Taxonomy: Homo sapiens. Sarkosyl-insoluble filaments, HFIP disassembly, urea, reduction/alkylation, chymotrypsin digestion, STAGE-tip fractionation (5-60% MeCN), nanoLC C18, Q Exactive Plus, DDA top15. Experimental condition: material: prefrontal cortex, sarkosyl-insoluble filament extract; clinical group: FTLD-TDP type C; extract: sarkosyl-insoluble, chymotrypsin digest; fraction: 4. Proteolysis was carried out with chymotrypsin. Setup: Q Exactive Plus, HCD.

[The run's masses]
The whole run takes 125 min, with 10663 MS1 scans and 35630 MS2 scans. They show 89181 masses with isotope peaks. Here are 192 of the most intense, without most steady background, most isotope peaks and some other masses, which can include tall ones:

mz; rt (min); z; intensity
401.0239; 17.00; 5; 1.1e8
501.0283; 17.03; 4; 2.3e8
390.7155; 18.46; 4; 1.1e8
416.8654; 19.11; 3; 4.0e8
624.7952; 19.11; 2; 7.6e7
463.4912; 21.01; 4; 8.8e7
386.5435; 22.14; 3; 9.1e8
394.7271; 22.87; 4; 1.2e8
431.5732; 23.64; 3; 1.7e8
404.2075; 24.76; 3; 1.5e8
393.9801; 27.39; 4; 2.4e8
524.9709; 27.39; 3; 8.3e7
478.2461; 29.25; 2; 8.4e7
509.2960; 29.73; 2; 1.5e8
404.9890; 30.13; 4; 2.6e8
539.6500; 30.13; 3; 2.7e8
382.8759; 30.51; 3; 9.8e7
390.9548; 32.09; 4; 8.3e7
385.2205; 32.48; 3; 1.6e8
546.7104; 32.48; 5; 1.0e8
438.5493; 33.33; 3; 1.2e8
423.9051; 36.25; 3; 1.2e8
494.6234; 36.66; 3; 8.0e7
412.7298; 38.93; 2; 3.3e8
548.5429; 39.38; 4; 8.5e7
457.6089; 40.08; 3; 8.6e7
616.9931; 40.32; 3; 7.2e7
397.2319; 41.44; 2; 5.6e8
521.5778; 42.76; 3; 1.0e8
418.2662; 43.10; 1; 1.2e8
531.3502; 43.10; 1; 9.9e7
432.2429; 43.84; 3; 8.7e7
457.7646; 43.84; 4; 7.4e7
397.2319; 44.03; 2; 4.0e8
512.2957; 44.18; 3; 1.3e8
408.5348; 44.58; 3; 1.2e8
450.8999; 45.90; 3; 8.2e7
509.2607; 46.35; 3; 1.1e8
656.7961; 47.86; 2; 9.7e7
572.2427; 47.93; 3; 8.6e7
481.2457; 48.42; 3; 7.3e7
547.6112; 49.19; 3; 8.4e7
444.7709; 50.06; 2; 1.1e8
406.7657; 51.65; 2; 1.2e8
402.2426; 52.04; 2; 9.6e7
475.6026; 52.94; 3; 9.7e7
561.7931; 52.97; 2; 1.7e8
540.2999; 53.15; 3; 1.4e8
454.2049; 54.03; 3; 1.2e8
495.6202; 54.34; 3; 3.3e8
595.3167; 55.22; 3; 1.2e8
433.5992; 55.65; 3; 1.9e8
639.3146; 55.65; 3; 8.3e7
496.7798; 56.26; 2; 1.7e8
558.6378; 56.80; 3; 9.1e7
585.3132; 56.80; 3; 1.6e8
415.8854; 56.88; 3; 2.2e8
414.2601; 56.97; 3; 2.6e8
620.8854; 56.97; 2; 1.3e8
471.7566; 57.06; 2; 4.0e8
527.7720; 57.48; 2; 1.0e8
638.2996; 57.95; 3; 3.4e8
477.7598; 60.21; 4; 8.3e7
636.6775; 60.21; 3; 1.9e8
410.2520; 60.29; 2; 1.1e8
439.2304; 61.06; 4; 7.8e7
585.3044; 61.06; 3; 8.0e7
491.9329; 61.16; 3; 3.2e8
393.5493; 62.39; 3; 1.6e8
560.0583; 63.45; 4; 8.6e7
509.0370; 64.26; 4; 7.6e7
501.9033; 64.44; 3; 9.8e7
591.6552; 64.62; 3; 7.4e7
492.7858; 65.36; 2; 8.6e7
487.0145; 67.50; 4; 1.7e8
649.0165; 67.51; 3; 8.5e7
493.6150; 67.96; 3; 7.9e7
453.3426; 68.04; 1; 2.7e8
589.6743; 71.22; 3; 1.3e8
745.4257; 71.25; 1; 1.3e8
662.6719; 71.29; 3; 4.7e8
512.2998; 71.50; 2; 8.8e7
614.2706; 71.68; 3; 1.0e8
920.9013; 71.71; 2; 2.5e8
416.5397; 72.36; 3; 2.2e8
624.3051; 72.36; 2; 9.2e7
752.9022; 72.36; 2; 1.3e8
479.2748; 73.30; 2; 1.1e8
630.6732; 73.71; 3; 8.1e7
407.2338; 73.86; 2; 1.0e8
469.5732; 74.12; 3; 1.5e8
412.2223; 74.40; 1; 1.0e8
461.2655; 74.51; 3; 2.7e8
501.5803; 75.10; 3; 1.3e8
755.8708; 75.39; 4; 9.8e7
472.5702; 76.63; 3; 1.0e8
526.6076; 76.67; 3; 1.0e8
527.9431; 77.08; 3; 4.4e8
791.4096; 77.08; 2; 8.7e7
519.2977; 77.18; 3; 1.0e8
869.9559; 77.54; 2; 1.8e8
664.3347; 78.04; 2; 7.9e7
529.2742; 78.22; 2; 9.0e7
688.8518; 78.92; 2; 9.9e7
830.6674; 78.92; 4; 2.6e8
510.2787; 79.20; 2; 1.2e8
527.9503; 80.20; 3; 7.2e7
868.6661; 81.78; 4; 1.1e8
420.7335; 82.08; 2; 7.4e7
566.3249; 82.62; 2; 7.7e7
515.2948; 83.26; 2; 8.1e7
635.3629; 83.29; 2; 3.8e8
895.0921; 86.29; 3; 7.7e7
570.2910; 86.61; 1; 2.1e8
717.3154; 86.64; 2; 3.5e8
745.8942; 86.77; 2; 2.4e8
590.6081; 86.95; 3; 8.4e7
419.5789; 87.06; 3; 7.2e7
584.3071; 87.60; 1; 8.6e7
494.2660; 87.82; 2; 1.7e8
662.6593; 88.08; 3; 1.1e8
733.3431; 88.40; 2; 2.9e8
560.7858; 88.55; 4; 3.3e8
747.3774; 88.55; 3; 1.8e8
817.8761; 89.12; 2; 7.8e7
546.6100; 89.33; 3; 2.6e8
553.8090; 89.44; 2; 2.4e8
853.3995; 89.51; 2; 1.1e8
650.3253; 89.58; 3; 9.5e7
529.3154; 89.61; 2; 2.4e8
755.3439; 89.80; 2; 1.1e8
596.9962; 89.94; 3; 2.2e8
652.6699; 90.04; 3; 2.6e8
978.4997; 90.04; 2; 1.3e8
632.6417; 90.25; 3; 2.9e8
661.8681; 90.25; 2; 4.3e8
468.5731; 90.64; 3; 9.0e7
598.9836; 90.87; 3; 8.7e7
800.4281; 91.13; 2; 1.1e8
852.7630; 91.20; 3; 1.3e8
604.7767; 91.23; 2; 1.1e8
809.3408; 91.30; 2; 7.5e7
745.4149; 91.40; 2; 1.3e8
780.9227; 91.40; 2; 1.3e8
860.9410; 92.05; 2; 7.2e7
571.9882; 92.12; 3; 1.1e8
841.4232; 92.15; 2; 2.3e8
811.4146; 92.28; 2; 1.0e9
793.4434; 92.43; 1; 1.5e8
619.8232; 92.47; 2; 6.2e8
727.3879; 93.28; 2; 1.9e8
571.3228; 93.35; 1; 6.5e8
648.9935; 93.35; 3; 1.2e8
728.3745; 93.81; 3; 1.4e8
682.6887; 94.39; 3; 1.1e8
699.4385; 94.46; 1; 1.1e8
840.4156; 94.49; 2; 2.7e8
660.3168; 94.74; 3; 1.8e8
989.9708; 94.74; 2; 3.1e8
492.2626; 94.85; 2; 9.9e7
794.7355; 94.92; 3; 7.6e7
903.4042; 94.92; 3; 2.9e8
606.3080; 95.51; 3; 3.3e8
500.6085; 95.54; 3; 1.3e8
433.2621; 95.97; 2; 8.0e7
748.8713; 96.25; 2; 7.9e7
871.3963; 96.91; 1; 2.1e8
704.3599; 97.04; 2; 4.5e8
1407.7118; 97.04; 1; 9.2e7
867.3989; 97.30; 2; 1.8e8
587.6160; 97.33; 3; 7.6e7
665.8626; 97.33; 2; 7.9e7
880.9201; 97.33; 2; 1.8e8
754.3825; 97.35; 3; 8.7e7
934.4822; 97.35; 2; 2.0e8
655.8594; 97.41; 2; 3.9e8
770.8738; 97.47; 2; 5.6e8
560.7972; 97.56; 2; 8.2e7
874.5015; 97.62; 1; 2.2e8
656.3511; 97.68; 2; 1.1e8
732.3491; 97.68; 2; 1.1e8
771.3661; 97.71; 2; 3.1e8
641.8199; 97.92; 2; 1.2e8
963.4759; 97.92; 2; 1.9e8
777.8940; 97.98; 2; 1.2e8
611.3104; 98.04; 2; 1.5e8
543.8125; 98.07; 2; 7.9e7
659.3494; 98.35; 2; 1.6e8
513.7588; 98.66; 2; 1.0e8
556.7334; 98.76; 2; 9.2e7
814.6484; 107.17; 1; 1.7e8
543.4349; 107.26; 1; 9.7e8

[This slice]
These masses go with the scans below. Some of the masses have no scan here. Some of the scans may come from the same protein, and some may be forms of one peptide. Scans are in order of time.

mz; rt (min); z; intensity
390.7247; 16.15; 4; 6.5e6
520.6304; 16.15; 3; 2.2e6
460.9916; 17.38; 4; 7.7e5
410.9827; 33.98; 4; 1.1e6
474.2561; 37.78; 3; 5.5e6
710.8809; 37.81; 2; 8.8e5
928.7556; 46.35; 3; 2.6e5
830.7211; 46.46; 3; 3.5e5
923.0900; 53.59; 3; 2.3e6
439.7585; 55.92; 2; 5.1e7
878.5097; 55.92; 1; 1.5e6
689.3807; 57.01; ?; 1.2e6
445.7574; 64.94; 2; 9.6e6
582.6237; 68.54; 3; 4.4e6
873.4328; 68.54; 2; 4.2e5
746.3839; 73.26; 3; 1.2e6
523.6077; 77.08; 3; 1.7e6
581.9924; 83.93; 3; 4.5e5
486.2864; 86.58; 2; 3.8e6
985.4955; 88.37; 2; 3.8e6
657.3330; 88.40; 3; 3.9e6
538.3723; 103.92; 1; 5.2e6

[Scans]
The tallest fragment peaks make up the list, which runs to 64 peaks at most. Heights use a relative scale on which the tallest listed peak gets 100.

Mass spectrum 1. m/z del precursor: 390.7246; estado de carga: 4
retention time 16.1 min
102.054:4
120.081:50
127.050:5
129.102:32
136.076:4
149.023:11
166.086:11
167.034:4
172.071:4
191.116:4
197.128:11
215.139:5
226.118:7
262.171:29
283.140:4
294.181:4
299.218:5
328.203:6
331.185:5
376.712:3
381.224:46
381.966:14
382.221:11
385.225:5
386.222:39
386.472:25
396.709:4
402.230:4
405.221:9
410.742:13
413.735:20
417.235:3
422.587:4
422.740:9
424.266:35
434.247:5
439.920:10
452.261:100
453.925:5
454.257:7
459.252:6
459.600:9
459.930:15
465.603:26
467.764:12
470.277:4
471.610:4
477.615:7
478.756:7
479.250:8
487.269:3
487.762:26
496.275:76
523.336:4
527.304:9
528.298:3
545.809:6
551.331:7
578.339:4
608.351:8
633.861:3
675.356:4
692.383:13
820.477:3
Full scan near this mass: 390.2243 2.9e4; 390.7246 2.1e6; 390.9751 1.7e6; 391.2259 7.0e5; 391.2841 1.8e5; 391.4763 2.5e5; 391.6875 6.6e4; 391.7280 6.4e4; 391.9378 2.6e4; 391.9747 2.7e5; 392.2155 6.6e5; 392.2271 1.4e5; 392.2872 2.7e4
Leading candidate: EIRAVGNKNRQKF, firm
Ions assigned:
452.261  b4-H2O
496.275  y8++
120.081  imm. F
381.224  b3-H2O
386.222  p-H2O++++
465.603  b12+++
487.762  y8-NH3++
386.472  p-H2O++++ M+1
692.383  y5
410.742  y6++
467.764  y7++
166.086  y1
439.920  y11+++
527.304  internal KNRQ
608.351  b6-H2O
477.615  y12+++
551.331  b5-H2O
459.252  y7-NH3++
545.809  y9++
215.139  a2
331.185  y8+++
402.230  y6-NH3++
578.339  y4
294.181  y2
191.116  b3-H2O++
675.356  y5-NH3
102.054  a1
172.071  internal GN
820.477  y6

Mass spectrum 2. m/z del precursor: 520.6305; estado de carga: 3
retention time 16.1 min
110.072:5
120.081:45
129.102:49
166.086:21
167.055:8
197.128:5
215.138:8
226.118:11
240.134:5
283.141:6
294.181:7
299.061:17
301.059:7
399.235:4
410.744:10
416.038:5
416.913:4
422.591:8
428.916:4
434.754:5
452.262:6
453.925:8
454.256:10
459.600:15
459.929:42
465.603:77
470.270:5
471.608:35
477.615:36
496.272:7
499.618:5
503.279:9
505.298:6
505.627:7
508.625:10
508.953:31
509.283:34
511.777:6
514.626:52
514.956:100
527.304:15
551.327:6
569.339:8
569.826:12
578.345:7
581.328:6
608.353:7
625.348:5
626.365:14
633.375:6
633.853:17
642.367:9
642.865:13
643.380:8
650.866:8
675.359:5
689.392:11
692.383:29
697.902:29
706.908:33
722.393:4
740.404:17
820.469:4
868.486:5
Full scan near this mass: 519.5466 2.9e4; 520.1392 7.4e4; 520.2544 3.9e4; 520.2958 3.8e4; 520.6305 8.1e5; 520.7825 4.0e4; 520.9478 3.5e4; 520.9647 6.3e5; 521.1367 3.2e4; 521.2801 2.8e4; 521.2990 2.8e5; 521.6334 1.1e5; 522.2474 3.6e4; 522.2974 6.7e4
The same neutral mass as scan 1, in a different charge state and at about the same time. Shared peaks include scan 1's y1, y2, y4, y5, y6++, y8++ and y12+++.
Leading candidate: EIRAVGNKNRQKF, firm
Ions assigned:
514.956  p-NH3+++
514.626  p-H2O+++
120.081  imm. F
477.615  y12+++
697.902  b12++
692.383  y5
166.086  y1
740.404  b7
633.853  b11++
527.304  internal KNRQ
626.365  b6
569.826  b10++
689.392  b12-NH3++
410.744  y6++
650.866  y11-NH3++
569.339  b5
215.138  a2
578.345  y4
496.272  y8++
608.353  b6-H2O
294.181  y2
551.327  b5-H2O
452.262  b4-H2O
581.328  y10++
470.270  b4
675.359  y5-NH3
434.754  b8++
722.393  b7-H2O
399.235  b3

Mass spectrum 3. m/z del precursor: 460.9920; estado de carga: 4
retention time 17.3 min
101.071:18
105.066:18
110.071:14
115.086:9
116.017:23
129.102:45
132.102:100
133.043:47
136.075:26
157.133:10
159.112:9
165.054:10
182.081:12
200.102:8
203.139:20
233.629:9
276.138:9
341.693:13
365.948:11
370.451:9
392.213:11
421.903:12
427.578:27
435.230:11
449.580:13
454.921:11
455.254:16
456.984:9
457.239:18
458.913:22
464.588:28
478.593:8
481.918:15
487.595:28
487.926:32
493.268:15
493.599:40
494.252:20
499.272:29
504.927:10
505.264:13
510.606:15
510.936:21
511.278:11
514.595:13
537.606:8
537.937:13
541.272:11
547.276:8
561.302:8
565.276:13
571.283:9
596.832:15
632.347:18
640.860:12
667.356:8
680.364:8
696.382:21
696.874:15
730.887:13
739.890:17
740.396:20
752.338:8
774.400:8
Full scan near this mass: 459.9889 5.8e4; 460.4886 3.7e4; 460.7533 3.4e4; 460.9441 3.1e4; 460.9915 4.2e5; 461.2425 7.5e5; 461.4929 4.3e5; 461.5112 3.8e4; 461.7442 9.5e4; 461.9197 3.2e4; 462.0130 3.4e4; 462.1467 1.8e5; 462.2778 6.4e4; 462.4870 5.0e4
Leading candidate: AREHGSNKKLAAQSC(cam)AL, firm
Ions assigned:
132.102  y1
133.043  imm. C(cam)
493.599  b14+++
464.588  b13+++
696.382  b13++
203.139  y2
494.252  b4
740.396  b14++ M+1
632.347  b12++
101.071  imm. Q
739.890  b14++
596.832  b11++
110.071  imm. H
730.887  b14-H2O++
421.903  b12+++
276.138  b5++
561.302  b10++
752.338  b7

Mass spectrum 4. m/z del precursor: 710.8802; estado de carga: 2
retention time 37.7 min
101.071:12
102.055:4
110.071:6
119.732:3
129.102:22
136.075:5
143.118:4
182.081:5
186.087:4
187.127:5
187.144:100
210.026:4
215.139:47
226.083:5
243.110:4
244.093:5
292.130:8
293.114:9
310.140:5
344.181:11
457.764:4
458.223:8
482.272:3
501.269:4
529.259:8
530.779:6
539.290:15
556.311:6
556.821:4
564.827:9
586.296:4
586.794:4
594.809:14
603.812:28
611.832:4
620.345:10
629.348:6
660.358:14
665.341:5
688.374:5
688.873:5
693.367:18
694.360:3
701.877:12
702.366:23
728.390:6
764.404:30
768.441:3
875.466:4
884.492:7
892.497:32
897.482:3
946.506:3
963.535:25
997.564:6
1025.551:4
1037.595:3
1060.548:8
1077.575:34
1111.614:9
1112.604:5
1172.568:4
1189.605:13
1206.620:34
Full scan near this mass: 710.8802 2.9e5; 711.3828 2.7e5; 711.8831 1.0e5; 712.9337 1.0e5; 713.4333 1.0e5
Leading candidate: TLENAKARLNQY, firm
Ions assigned:
187.144  a2
215.139  b2
1077.575  y9
1206.620  y10
892.497  y7
764.404  y6
603.812  y10++
963.535  y8
702.366  p-NH3++
693.367  y5
539.290  y9++
660.358  y11++
594.809  y10-H2O++
1189.605  y10-NH3
701.877  p-H2O++
101.071  imm. Q
344.181  b3
620.345  b11++
1111.614  b10
293.114  y2-NH3
529.259  b5
458.223  b4
292.130  y2-H2O
1060.548  y9-NH3
884.492  b8
556.311  b10++
530.779  y9-NH3++
997.564  b9
728.390  b7
244.093  internal EN
136.075  imm. Y
310.140  y2
226.083  internal EN-H2O
182.081  y1
501.269  a5
243.110  internal NQ
611.832  b11-NH3++
102.055  imm. E
875.466  y7-NH3
186.087  internal NA
946.506  y8-NH3
482.272  y8++

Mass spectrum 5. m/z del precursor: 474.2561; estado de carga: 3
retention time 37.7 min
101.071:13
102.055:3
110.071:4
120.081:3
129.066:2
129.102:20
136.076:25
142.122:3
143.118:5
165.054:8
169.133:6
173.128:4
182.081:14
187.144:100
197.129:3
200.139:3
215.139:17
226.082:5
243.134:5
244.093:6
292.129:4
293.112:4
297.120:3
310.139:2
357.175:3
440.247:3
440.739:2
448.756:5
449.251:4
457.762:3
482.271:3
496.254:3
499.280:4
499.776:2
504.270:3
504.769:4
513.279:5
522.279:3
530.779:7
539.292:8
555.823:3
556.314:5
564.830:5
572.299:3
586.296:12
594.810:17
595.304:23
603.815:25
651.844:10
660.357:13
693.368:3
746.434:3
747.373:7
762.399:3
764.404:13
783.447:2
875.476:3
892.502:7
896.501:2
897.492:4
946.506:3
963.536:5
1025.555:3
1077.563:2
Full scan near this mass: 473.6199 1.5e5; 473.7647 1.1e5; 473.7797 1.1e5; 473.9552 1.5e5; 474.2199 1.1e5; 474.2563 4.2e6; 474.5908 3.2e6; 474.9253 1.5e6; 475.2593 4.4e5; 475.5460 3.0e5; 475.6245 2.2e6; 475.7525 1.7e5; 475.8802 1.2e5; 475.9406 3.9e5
The same neutral mass as scan 4, at another charge and at about the same time. Recurring here: that scan's y5, y6, y7, y8, y8++, y9++, y10++ and y11++.
Leading candidate: TLENAKARLNQY, firm
Ions assigned:
187.144  a2
136.076  imm. Y
603.815  y10++
595.304  y10-NH3++
215.139  b2
594.810  y10-H2O++
182.081  y1
101.071  imm. Q
764.404  y6
660.357  y11++
651.844  y11-NH3++
539.292  y9++
747.373  y6-NH3
892.502  y7
530.779  y9-NH3++
244.093  internal EN
556.314  b10++
226.082  internal EN-H2O
243.134  internal LE
963.536  y8
293.112  y2-NH3
292.129  y2-H2O
102.055  imm. E
357.175  internal LEN
946.506  y8-NH3
693.368  y5
482.271  y8++
197.129  b2-H2O
875.476  y7-NH3
200.139  internal AK
310.139  y2

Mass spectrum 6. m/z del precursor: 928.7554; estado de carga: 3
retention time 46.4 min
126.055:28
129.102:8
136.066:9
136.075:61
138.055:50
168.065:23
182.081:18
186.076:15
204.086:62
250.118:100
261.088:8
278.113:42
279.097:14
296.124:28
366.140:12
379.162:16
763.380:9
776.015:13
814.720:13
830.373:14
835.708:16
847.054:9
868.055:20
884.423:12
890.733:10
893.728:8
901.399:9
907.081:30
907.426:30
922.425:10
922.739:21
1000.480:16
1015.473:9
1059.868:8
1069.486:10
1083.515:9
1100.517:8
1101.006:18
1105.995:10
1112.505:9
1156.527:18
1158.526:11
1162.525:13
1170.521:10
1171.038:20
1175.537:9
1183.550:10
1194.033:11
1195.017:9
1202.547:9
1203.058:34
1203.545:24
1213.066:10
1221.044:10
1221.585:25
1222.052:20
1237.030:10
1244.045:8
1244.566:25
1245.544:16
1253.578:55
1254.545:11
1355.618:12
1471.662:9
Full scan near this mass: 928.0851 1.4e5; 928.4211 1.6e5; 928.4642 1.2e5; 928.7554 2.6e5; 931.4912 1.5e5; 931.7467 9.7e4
Leading candidate: NYTGM(ox)GNSTN(deam)KKDAQSNAARDFVNY selected as M+1, tentative or NYTGM(ox)GNSTNKKDAQSNAARDFVNY selected as M+2, speculative or NYTGM(ox)GNSTNKKDAQ(deam)SNAARDFVNY selected as M+1, speculative
Deamidation and a 13C precursor both add about 1 Da.
Ions assigned (best match):
250.118  a2
136.075  imm. Y
1253.578  y23++
278.113  b2
1203.058  y22++
907.081  p-CH4SO+++
296.124  y2
1244.566  b23++
922.739  p-NH3+++
1171.038  y22-CH4SO++
182.081  y1
1156.527  y10
1101.006  y20++
379.162  b3
279.097  y2-NH3
884.423  y7
1355.618  y12
1194.033  y22-H2O++
922.425  p-H2O+++
1069.486  y9
1015.473  y18++
1195.017  b22++
1112.505  b21-H2O++
261.088  b2-NH3

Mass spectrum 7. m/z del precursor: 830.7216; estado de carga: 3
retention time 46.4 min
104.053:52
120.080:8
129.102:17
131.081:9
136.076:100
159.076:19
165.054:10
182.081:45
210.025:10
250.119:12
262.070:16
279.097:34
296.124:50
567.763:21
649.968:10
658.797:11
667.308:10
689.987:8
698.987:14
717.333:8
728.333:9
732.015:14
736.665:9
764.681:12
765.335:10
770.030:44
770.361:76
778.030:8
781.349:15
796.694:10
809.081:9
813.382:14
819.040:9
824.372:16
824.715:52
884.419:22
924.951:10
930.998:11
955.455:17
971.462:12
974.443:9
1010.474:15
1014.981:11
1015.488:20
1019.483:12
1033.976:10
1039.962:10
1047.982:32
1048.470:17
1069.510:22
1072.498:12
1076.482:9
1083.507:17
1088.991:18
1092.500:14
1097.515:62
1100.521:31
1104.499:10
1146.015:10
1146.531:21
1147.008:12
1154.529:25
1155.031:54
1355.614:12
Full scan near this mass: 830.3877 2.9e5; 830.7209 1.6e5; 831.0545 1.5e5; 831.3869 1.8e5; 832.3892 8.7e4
Leading candidate: TGMGNSTNKKDAQSNAARDFVNY selected as M+1, firm
Ions assigned:
136.076  imm. Y
1097.515  b21++
1155.031  b22++ M+1
824.715  p-NH3+++
104.053  imm. M
296.124  y2
182.081  y1
279.097  y2-NH3
1047.982  b20++
1100.521  y20++
1154.529  b22++
884.419  y7
1069.510  y9
567.763  b11++
1015.488  y18++ M+1
159.076  b2
1088.991  b21-NH3++
955.455  y8
824.372  p-H2O+++
813.382  y6
1355.614  y12
971.462  y17++
1019.483  b10
1014.981  y18++
658.797  b13-NH3++
667.308  b13++
1146.015  b22-NH3++
974.443  b19++
131.081  a2
120.080  imm. F

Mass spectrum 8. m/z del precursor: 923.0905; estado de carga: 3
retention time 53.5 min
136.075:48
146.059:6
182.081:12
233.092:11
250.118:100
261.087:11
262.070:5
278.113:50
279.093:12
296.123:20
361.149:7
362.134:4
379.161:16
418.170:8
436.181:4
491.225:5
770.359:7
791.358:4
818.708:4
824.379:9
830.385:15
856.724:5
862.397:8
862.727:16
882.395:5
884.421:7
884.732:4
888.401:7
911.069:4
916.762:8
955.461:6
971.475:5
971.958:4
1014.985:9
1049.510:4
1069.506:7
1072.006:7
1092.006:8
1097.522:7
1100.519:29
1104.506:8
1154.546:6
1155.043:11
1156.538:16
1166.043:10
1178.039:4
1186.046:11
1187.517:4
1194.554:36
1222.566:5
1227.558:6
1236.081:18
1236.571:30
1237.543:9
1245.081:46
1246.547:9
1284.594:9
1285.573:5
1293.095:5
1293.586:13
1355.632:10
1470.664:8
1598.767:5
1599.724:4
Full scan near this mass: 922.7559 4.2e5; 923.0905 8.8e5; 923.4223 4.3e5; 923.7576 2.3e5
Leading candidate: NYTGMGNSTNKKDAQSNAARDFVNY selected as M+1, firm
Ions assigned:
250.118  a2
278.113  b2
136.075  imm. Y
1245.081  y23++
1194.554  y22++
1236.571  y23-NH3++
1100.519  y20++
296.123  y2
1236.081  b23++
1156.538  y10
379.161  b3
830.385  y23+++
1293.586  b24++ M+1
279.093  y2-NH3
182.081  y1
261.087  b2-NH3
1186.046  y22-NH3++
1355.632  y12
1166.043  y21++
1014.985  y18++
1284.594  y11
916.762  p-H2O+++
1092.006  y20-NH3++
418.170  b4-H2O
1470.664  y13
884.421  y7
361.149  b3-H2O
1069.506  y9
1072.006  y19++
1227.558  b23-NH3++
955.461  y8
971.475  y17++
1293.095  b24++
1598.767  y14
436.181  b4
791.358  y14-NH3++
362.134  b3-NH3

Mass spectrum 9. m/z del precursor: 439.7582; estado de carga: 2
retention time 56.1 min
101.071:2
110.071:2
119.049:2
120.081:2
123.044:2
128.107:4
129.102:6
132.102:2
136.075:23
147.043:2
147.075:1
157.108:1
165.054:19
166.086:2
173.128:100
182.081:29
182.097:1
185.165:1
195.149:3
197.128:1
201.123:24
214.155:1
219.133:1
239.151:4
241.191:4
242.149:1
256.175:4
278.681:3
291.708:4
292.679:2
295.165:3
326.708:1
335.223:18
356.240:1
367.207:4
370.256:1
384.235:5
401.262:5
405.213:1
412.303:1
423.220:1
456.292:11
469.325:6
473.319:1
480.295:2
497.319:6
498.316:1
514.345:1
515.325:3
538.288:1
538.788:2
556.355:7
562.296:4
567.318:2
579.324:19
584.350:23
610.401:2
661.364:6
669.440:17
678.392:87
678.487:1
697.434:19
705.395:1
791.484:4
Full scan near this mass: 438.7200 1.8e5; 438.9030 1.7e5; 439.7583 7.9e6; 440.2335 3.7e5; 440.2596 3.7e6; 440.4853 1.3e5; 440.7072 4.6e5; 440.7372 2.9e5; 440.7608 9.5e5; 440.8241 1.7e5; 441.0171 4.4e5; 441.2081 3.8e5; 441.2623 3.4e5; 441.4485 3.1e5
Leading candidate: SLVRQLY, firm
Ions assigned:
173.128  a2
678.392  y5
182.081  y1
201.123  b2
584.350  b5
136.075  imm. Y
579.324  y4
697.434  b6
669.440  a6
456.292  b4
556.355  a5
497.319  internal LVRQ
661.364  y5-NH3
384.235  internal VRQ
562.296  y4-NH3
256.175  internal VR
295.165  y2
292.679  b5++
101.071  imm. Q
567.318  b5-NH3
214.155  internal QL-CO
242.149  internal QL
405.213  y3-H2O
423.220  y3

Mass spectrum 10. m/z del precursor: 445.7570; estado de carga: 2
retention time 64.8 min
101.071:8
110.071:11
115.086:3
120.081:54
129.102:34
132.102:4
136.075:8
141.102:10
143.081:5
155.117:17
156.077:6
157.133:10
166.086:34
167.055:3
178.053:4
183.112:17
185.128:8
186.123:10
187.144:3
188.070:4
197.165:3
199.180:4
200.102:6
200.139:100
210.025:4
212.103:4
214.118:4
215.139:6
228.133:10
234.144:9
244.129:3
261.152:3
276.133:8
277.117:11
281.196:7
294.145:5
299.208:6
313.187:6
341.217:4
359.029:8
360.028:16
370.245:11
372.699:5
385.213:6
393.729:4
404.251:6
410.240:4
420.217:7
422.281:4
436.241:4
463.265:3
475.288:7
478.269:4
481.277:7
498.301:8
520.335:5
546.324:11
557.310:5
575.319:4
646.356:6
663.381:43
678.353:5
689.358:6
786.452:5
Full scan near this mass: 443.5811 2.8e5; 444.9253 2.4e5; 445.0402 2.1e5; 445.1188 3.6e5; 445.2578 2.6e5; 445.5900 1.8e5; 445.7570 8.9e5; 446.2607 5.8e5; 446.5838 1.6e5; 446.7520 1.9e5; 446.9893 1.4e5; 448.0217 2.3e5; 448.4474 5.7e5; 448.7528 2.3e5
Leading candidate: NIGKLAQF, firm
Ions assigned:
200.139  a2
120.081  imm. F
663.381  y6
166.086  y1
370.245  internal GKLA
277.117  y2-NH3
228.133  b2
157.133  internal LA-CO
186.123  internal GK
101.071  imm. Q
276.133  y2-H2O
185.128  internal LA
299.208  internal IGK
200.102  internal AQ
646.356  y6-NH3
313.187  internal LAQ
294.145  y2
478.269  y4

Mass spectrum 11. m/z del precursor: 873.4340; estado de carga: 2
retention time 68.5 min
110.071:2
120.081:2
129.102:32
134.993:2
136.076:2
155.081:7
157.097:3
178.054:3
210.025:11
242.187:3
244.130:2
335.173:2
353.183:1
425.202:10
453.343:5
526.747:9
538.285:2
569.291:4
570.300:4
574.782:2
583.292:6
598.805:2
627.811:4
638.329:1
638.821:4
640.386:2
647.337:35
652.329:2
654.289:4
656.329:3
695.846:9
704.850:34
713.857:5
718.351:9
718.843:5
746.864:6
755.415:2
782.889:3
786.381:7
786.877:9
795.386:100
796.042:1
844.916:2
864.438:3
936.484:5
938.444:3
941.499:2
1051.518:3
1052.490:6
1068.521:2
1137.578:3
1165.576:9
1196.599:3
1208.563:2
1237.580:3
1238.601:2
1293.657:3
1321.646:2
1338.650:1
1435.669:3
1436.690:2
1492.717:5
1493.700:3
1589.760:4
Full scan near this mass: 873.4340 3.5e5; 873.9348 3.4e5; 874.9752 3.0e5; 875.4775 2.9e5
Leading candidate: GVPGPTWDRGANLKDY, firm
Ions assigned:
795.386  y14++
129.102  a2
425.202  y3
786.877  y14-NH3++
718.351  y12++
155.081  internal PG
786.381  y14-H2O++
746.864  y13++
1492.717  y13
936.484  y8
1589.760  y14
654.289  internal PGPTWD
1293.657  a13
1435.669  y12
782.889  b15++
1237.580  y10
1051.518  y9
157.097  b2
242.187  internal LK
864.438  p-H2O++
1321.646  b13
538.285  y4
136.076  imm. Y
652.329  y5
244.130  internal KD
1208.563  b12
844.916  y15++
1338.650  y11
353.183  internal PGPT

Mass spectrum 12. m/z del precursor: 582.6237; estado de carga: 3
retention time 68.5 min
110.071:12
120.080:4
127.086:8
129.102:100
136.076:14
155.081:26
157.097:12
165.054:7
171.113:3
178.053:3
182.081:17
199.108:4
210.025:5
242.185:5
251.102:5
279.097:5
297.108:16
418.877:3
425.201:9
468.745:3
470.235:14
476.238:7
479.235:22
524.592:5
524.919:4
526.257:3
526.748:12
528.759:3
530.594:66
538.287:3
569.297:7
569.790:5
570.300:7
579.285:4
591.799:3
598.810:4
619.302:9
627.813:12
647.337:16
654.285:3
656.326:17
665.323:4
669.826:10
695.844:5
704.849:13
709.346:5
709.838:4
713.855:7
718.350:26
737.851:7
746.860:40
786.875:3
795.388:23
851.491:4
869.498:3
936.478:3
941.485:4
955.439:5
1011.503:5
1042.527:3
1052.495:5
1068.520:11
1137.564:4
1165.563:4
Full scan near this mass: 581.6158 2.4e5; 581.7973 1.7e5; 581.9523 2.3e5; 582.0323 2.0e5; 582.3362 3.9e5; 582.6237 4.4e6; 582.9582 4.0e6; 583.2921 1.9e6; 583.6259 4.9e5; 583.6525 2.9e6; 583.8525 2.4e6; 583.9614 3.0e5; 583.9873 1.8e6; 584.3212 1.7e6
The same neutral mass as scan 11, in a different charge state and at about the same time. The peaks in common include that scan's b2, y3, y4, y8, y12++, y13++ and y14++.
Leading candidate: GVPGPTWDRGANLKDY, firm
Ions assigned:
129.102  a2
530.594  y14+++
746.860  y13++
718.350  y12++
155.081  internal PG
795.388  y14++
182.081  y1
297.108  y2
136.076  imm. Y
157.097  b2
669.826  y11++
619.302  y10++
425.201  y3
127.086  internal PG-CO
737.851  y13-H2O++
242.185  internal LK
279.097  y2-H2O
709.346  y12-H2O++
199.108  internal PT
709.838  y12-NH3++
526.257  y9++
786.875  y14-NH3++
654.285  internal PGPTWD
171.113  internal PT-CO
538.287  y4
468.745  y8++
936.478  y8

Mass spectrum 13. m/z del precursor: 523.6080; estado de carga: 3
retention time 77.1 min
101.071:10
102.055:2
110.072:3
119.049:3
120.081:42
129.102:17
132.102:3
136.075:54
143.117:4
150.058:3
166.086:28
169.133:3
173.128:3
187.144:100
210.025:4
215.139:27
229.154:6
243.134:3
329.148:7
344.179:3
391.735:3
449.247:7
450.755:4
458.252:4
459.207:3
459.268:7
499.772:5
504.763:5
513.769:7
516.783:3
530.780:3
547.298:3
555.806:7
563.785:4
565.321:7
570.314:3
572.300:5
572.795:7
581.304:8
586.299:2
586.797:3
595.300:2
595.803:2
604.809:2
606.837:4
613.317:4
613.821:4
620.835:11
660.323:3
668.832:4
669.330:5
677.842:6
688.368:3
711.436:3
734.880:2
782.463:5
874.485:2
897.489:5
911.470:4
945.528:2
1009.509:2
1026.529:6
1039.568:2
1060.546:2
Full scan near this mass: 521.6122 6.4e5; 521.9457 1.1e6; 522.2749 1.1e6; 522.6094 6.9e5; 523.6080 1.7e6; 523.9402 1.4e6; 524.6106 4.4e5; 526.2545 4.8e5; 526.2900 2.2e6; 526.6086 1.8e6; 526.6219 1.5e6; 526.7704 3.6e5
Relative to scan 5, the neutral mass is about 148.06 Da heavier. Shared peaks include that scan's b2. Moved by the same mass, divided by the ion's charge: that scan's y9++ to 613.317 (y10++ here), y10++ to 677.842 (y11++ here).
Leading candidate: TLEN(deam)AKARLNQYF, firm
Ions assigned:
187.144  a2
136.075  imm. Y
120.081  imm. F
166.086  y1
215.139  b2
620.835  b11++
101.071  imm. Q
555.806  y9++
329.148  y2
677.842  y11++
669.330  y11-NH3++
668.832  y11-H2O++
911.470  y7
613.821  y10++ M+1
613.317  y10++
547.298  y9-NH3++
344.179  b3
459.207  b4
243.134  internal LE
102.055  imm. E
604.809  y10-NH3++
1039.568  y8

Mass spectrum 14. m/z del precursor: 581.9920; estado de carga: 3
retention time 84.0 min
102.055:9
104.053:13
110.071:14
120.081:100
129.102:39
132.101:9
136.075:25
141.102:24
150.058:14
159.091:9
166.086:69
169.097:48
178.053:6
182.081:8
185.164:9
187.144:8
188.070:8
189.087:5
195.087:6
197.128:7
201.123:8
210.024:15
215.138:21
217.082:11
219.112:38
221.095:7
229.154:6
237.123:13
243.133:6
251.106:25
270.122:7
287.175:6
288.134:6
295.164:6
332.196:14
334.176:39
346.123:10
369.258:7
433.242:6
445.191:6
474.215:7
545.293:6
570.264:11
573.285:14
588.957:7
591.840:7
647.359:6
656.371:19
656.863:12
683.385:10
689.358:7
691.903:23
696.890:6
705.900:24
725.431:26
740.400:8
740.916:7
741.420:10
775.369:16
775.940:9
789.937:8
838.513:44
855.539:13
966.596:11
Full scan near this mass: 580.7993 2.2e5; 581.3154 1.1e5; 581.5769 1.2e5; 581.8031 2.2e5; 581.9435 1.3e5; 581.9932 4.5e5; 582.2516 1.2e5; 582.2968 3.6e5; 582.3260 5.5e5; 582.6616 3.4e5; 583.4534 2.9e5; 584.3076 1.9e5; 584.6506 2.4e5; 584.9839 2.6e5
Leading candidate: LVRINEIKSEEVPAF, firm
Ions assigned:
120.081  imm. F
166.086  y1
838.513  b7
334.176  y3
219.112  y2-H2O
725.431  b6
705.900  b12++
656.371  b11++
237.123  y2
966.596  b8
346.123  internal SEE
102.055  imm. E
185.164  a2
789.937  b14++
369.258  b3
591.840  b10++
474.215  internal KSEE
433.242  y4
445.191  internal SEEV
647.359  b11-H2O++
696.890  b12-H2O++

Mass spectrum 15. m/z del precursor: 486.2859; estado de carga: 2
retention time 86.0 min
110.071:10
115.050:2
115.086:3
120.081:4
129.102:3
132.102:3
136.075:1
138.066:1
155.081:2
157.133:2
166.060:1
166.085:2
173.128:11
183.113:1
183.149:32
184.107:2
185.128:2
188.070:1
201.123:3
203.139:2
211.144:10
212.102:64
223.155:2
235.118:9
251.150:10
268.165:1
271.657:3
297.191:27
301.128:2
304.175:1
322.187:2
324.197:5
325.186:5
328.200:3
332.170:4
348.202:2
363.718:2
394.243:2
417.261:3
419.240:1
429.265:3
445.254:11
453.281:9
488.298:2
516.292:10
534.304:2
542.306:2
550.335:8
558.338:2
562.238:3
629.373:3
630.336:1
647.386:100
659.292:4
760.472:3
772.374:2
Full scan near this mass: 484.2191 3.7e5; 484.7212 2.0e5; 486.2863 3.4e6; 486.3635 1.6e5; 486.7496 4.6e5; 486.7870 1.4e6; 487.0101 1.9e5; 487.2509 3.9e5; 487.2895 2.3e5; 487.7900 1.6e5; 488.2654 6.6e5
Leading candidate: GGPLPPHLAL, firm
Ions assigned:
647.386  y6
212.102  b3
183.149  internal PL-CO
297.191  a4
445.254  internal LPPH
251.150  internal HL
211.144  internal PL
516.292  internal PPHLA
110.071  imm. H
235.118  internal PH
453.281  y4
550.335  y5
325.186  b4
324.197  y6++
332.170  internal PPH
132.102  y1
760.472  y7
429.265  y8++
223.155  internal HL-CO
155.081  internal GP
185.128  y2-H2O
542.306  internal PLPPH
322.187  internal HLA
348.202  internal PHL
115.050  b2
184.107  a3
203.139  y2
419.240  internal PHLA
268.165  internal GPL

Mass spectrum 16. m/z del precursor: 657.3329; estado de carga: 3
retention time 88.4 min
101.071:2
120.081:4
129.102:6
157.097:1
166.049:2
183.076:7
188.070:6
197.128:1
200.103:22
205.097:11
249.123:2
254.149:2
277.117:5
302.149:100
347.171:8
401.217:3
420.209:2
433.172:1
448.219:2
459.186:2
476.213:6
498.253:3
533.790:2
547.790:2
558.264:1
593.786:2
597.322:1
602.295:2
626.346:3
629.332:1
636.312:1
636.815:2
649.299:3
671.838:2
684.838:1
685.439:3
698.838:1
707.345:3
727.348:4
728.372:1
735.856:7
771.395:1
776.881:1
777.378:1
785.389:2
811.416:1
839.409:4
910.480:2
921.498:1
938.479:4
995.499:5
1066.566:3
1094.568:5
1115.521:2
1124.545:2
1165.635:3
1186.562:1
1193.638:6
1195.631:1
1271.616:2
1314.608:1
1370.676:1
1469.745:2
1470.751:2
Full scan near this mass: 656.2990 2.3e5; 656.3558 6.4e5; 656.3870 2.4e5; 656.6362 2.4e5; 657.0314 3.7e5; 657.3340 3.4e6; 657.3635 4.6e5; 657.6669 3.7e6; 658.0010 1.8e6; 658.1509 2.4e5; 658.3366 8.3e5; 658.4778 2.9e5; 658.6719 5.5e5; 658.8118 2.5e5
Leading candidate: AQFEPSQRQNQVGVVPW, firm
Ions assigned:
302.149  y2
200.103  b2
205.097  y1
347.171  b3
183.076  b2-NH3
735.856  b13++
129.102  internal VG-CO
476.213  b4
277.117  internal FE
120.081  imm. F
727.348  b13-NH3++
401.217  y3
707.345  b12++
649.299  b11-NH3++
785.389  b14++
459.186  b4-NH3
101.071  imm. Q
593.786  b10++
448.219  a4
249.123  internal FE-CO
1186.562  b10
698.838  b12-NH3++
1314.608  b11
197.128  internal VP
777.378  b14-NH3++ M+1
157.097  internal VG
776.881  b14-NH3++

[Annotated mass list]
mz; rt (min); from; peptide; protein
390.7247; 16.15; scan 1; EIRAVGNKNRQKF; DHX9
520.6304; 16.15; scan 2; EIRAVGNKNRQKF; DHX9
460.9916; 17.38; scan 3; AREHGSNKKLAAQSC(cam)AL; DHX9
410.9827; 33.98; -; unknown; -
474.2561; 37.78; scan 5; TLENAKARLNQY; DHX9
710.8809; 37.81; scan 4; TLENAKARLNQY; DHX9
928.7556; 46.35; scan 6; NYTGM(ox)GNSTN(deam)KKDAQSNAARDFVNY selected as M+1 (uncertain); DHX9
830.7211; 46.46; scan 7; TGMGNSTNKKDAQSNAARDFVNY selected as M+1; DHX9
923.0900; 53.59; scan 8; NYTGMGNSTNKKDAQSNAARDFVNY selected as M+1; DHX9
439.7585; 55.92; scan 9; SLVRQLY; DHX9
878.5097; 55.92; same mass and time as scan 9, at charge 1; SLVRQLY; DHX9
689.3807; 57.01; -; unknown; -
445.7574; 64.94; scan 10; NIGKLAQF; DHX9
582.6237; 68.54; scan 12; GVPGPTWDRGANLKDY; DHX9
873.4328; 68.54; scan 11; GVPGPTWDRGANLKDY; DHX9
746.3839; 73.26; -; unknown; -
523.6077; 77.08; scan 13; TLEN(deam)AKARLNQYF; DHX9
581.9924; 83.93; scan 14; LVRINEIKSEEVPAF; DHX9
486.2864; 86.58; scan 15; GGPLPPHLAL; DHX9
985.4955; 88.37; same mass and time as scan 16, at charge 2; AQFEPSQRQNQVGVVPW; DHX9
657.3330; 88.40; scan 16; AQFEPSQRQNQVGVVPW; DHX9
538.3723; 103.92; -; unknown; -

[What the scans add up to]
- Scans 1, 2, 3, 4, 5, 6, 7, 8, 9, 10, 11, 12, 13, 14, 15 and 16: 12 peptides of ATP-dependent RNA helicase A (DHX9, Q08211). These scans cover residues 22-34, 44-83, 110-119, 133-148, 177-189, 228-251 and 311-332 of its 1270 residues.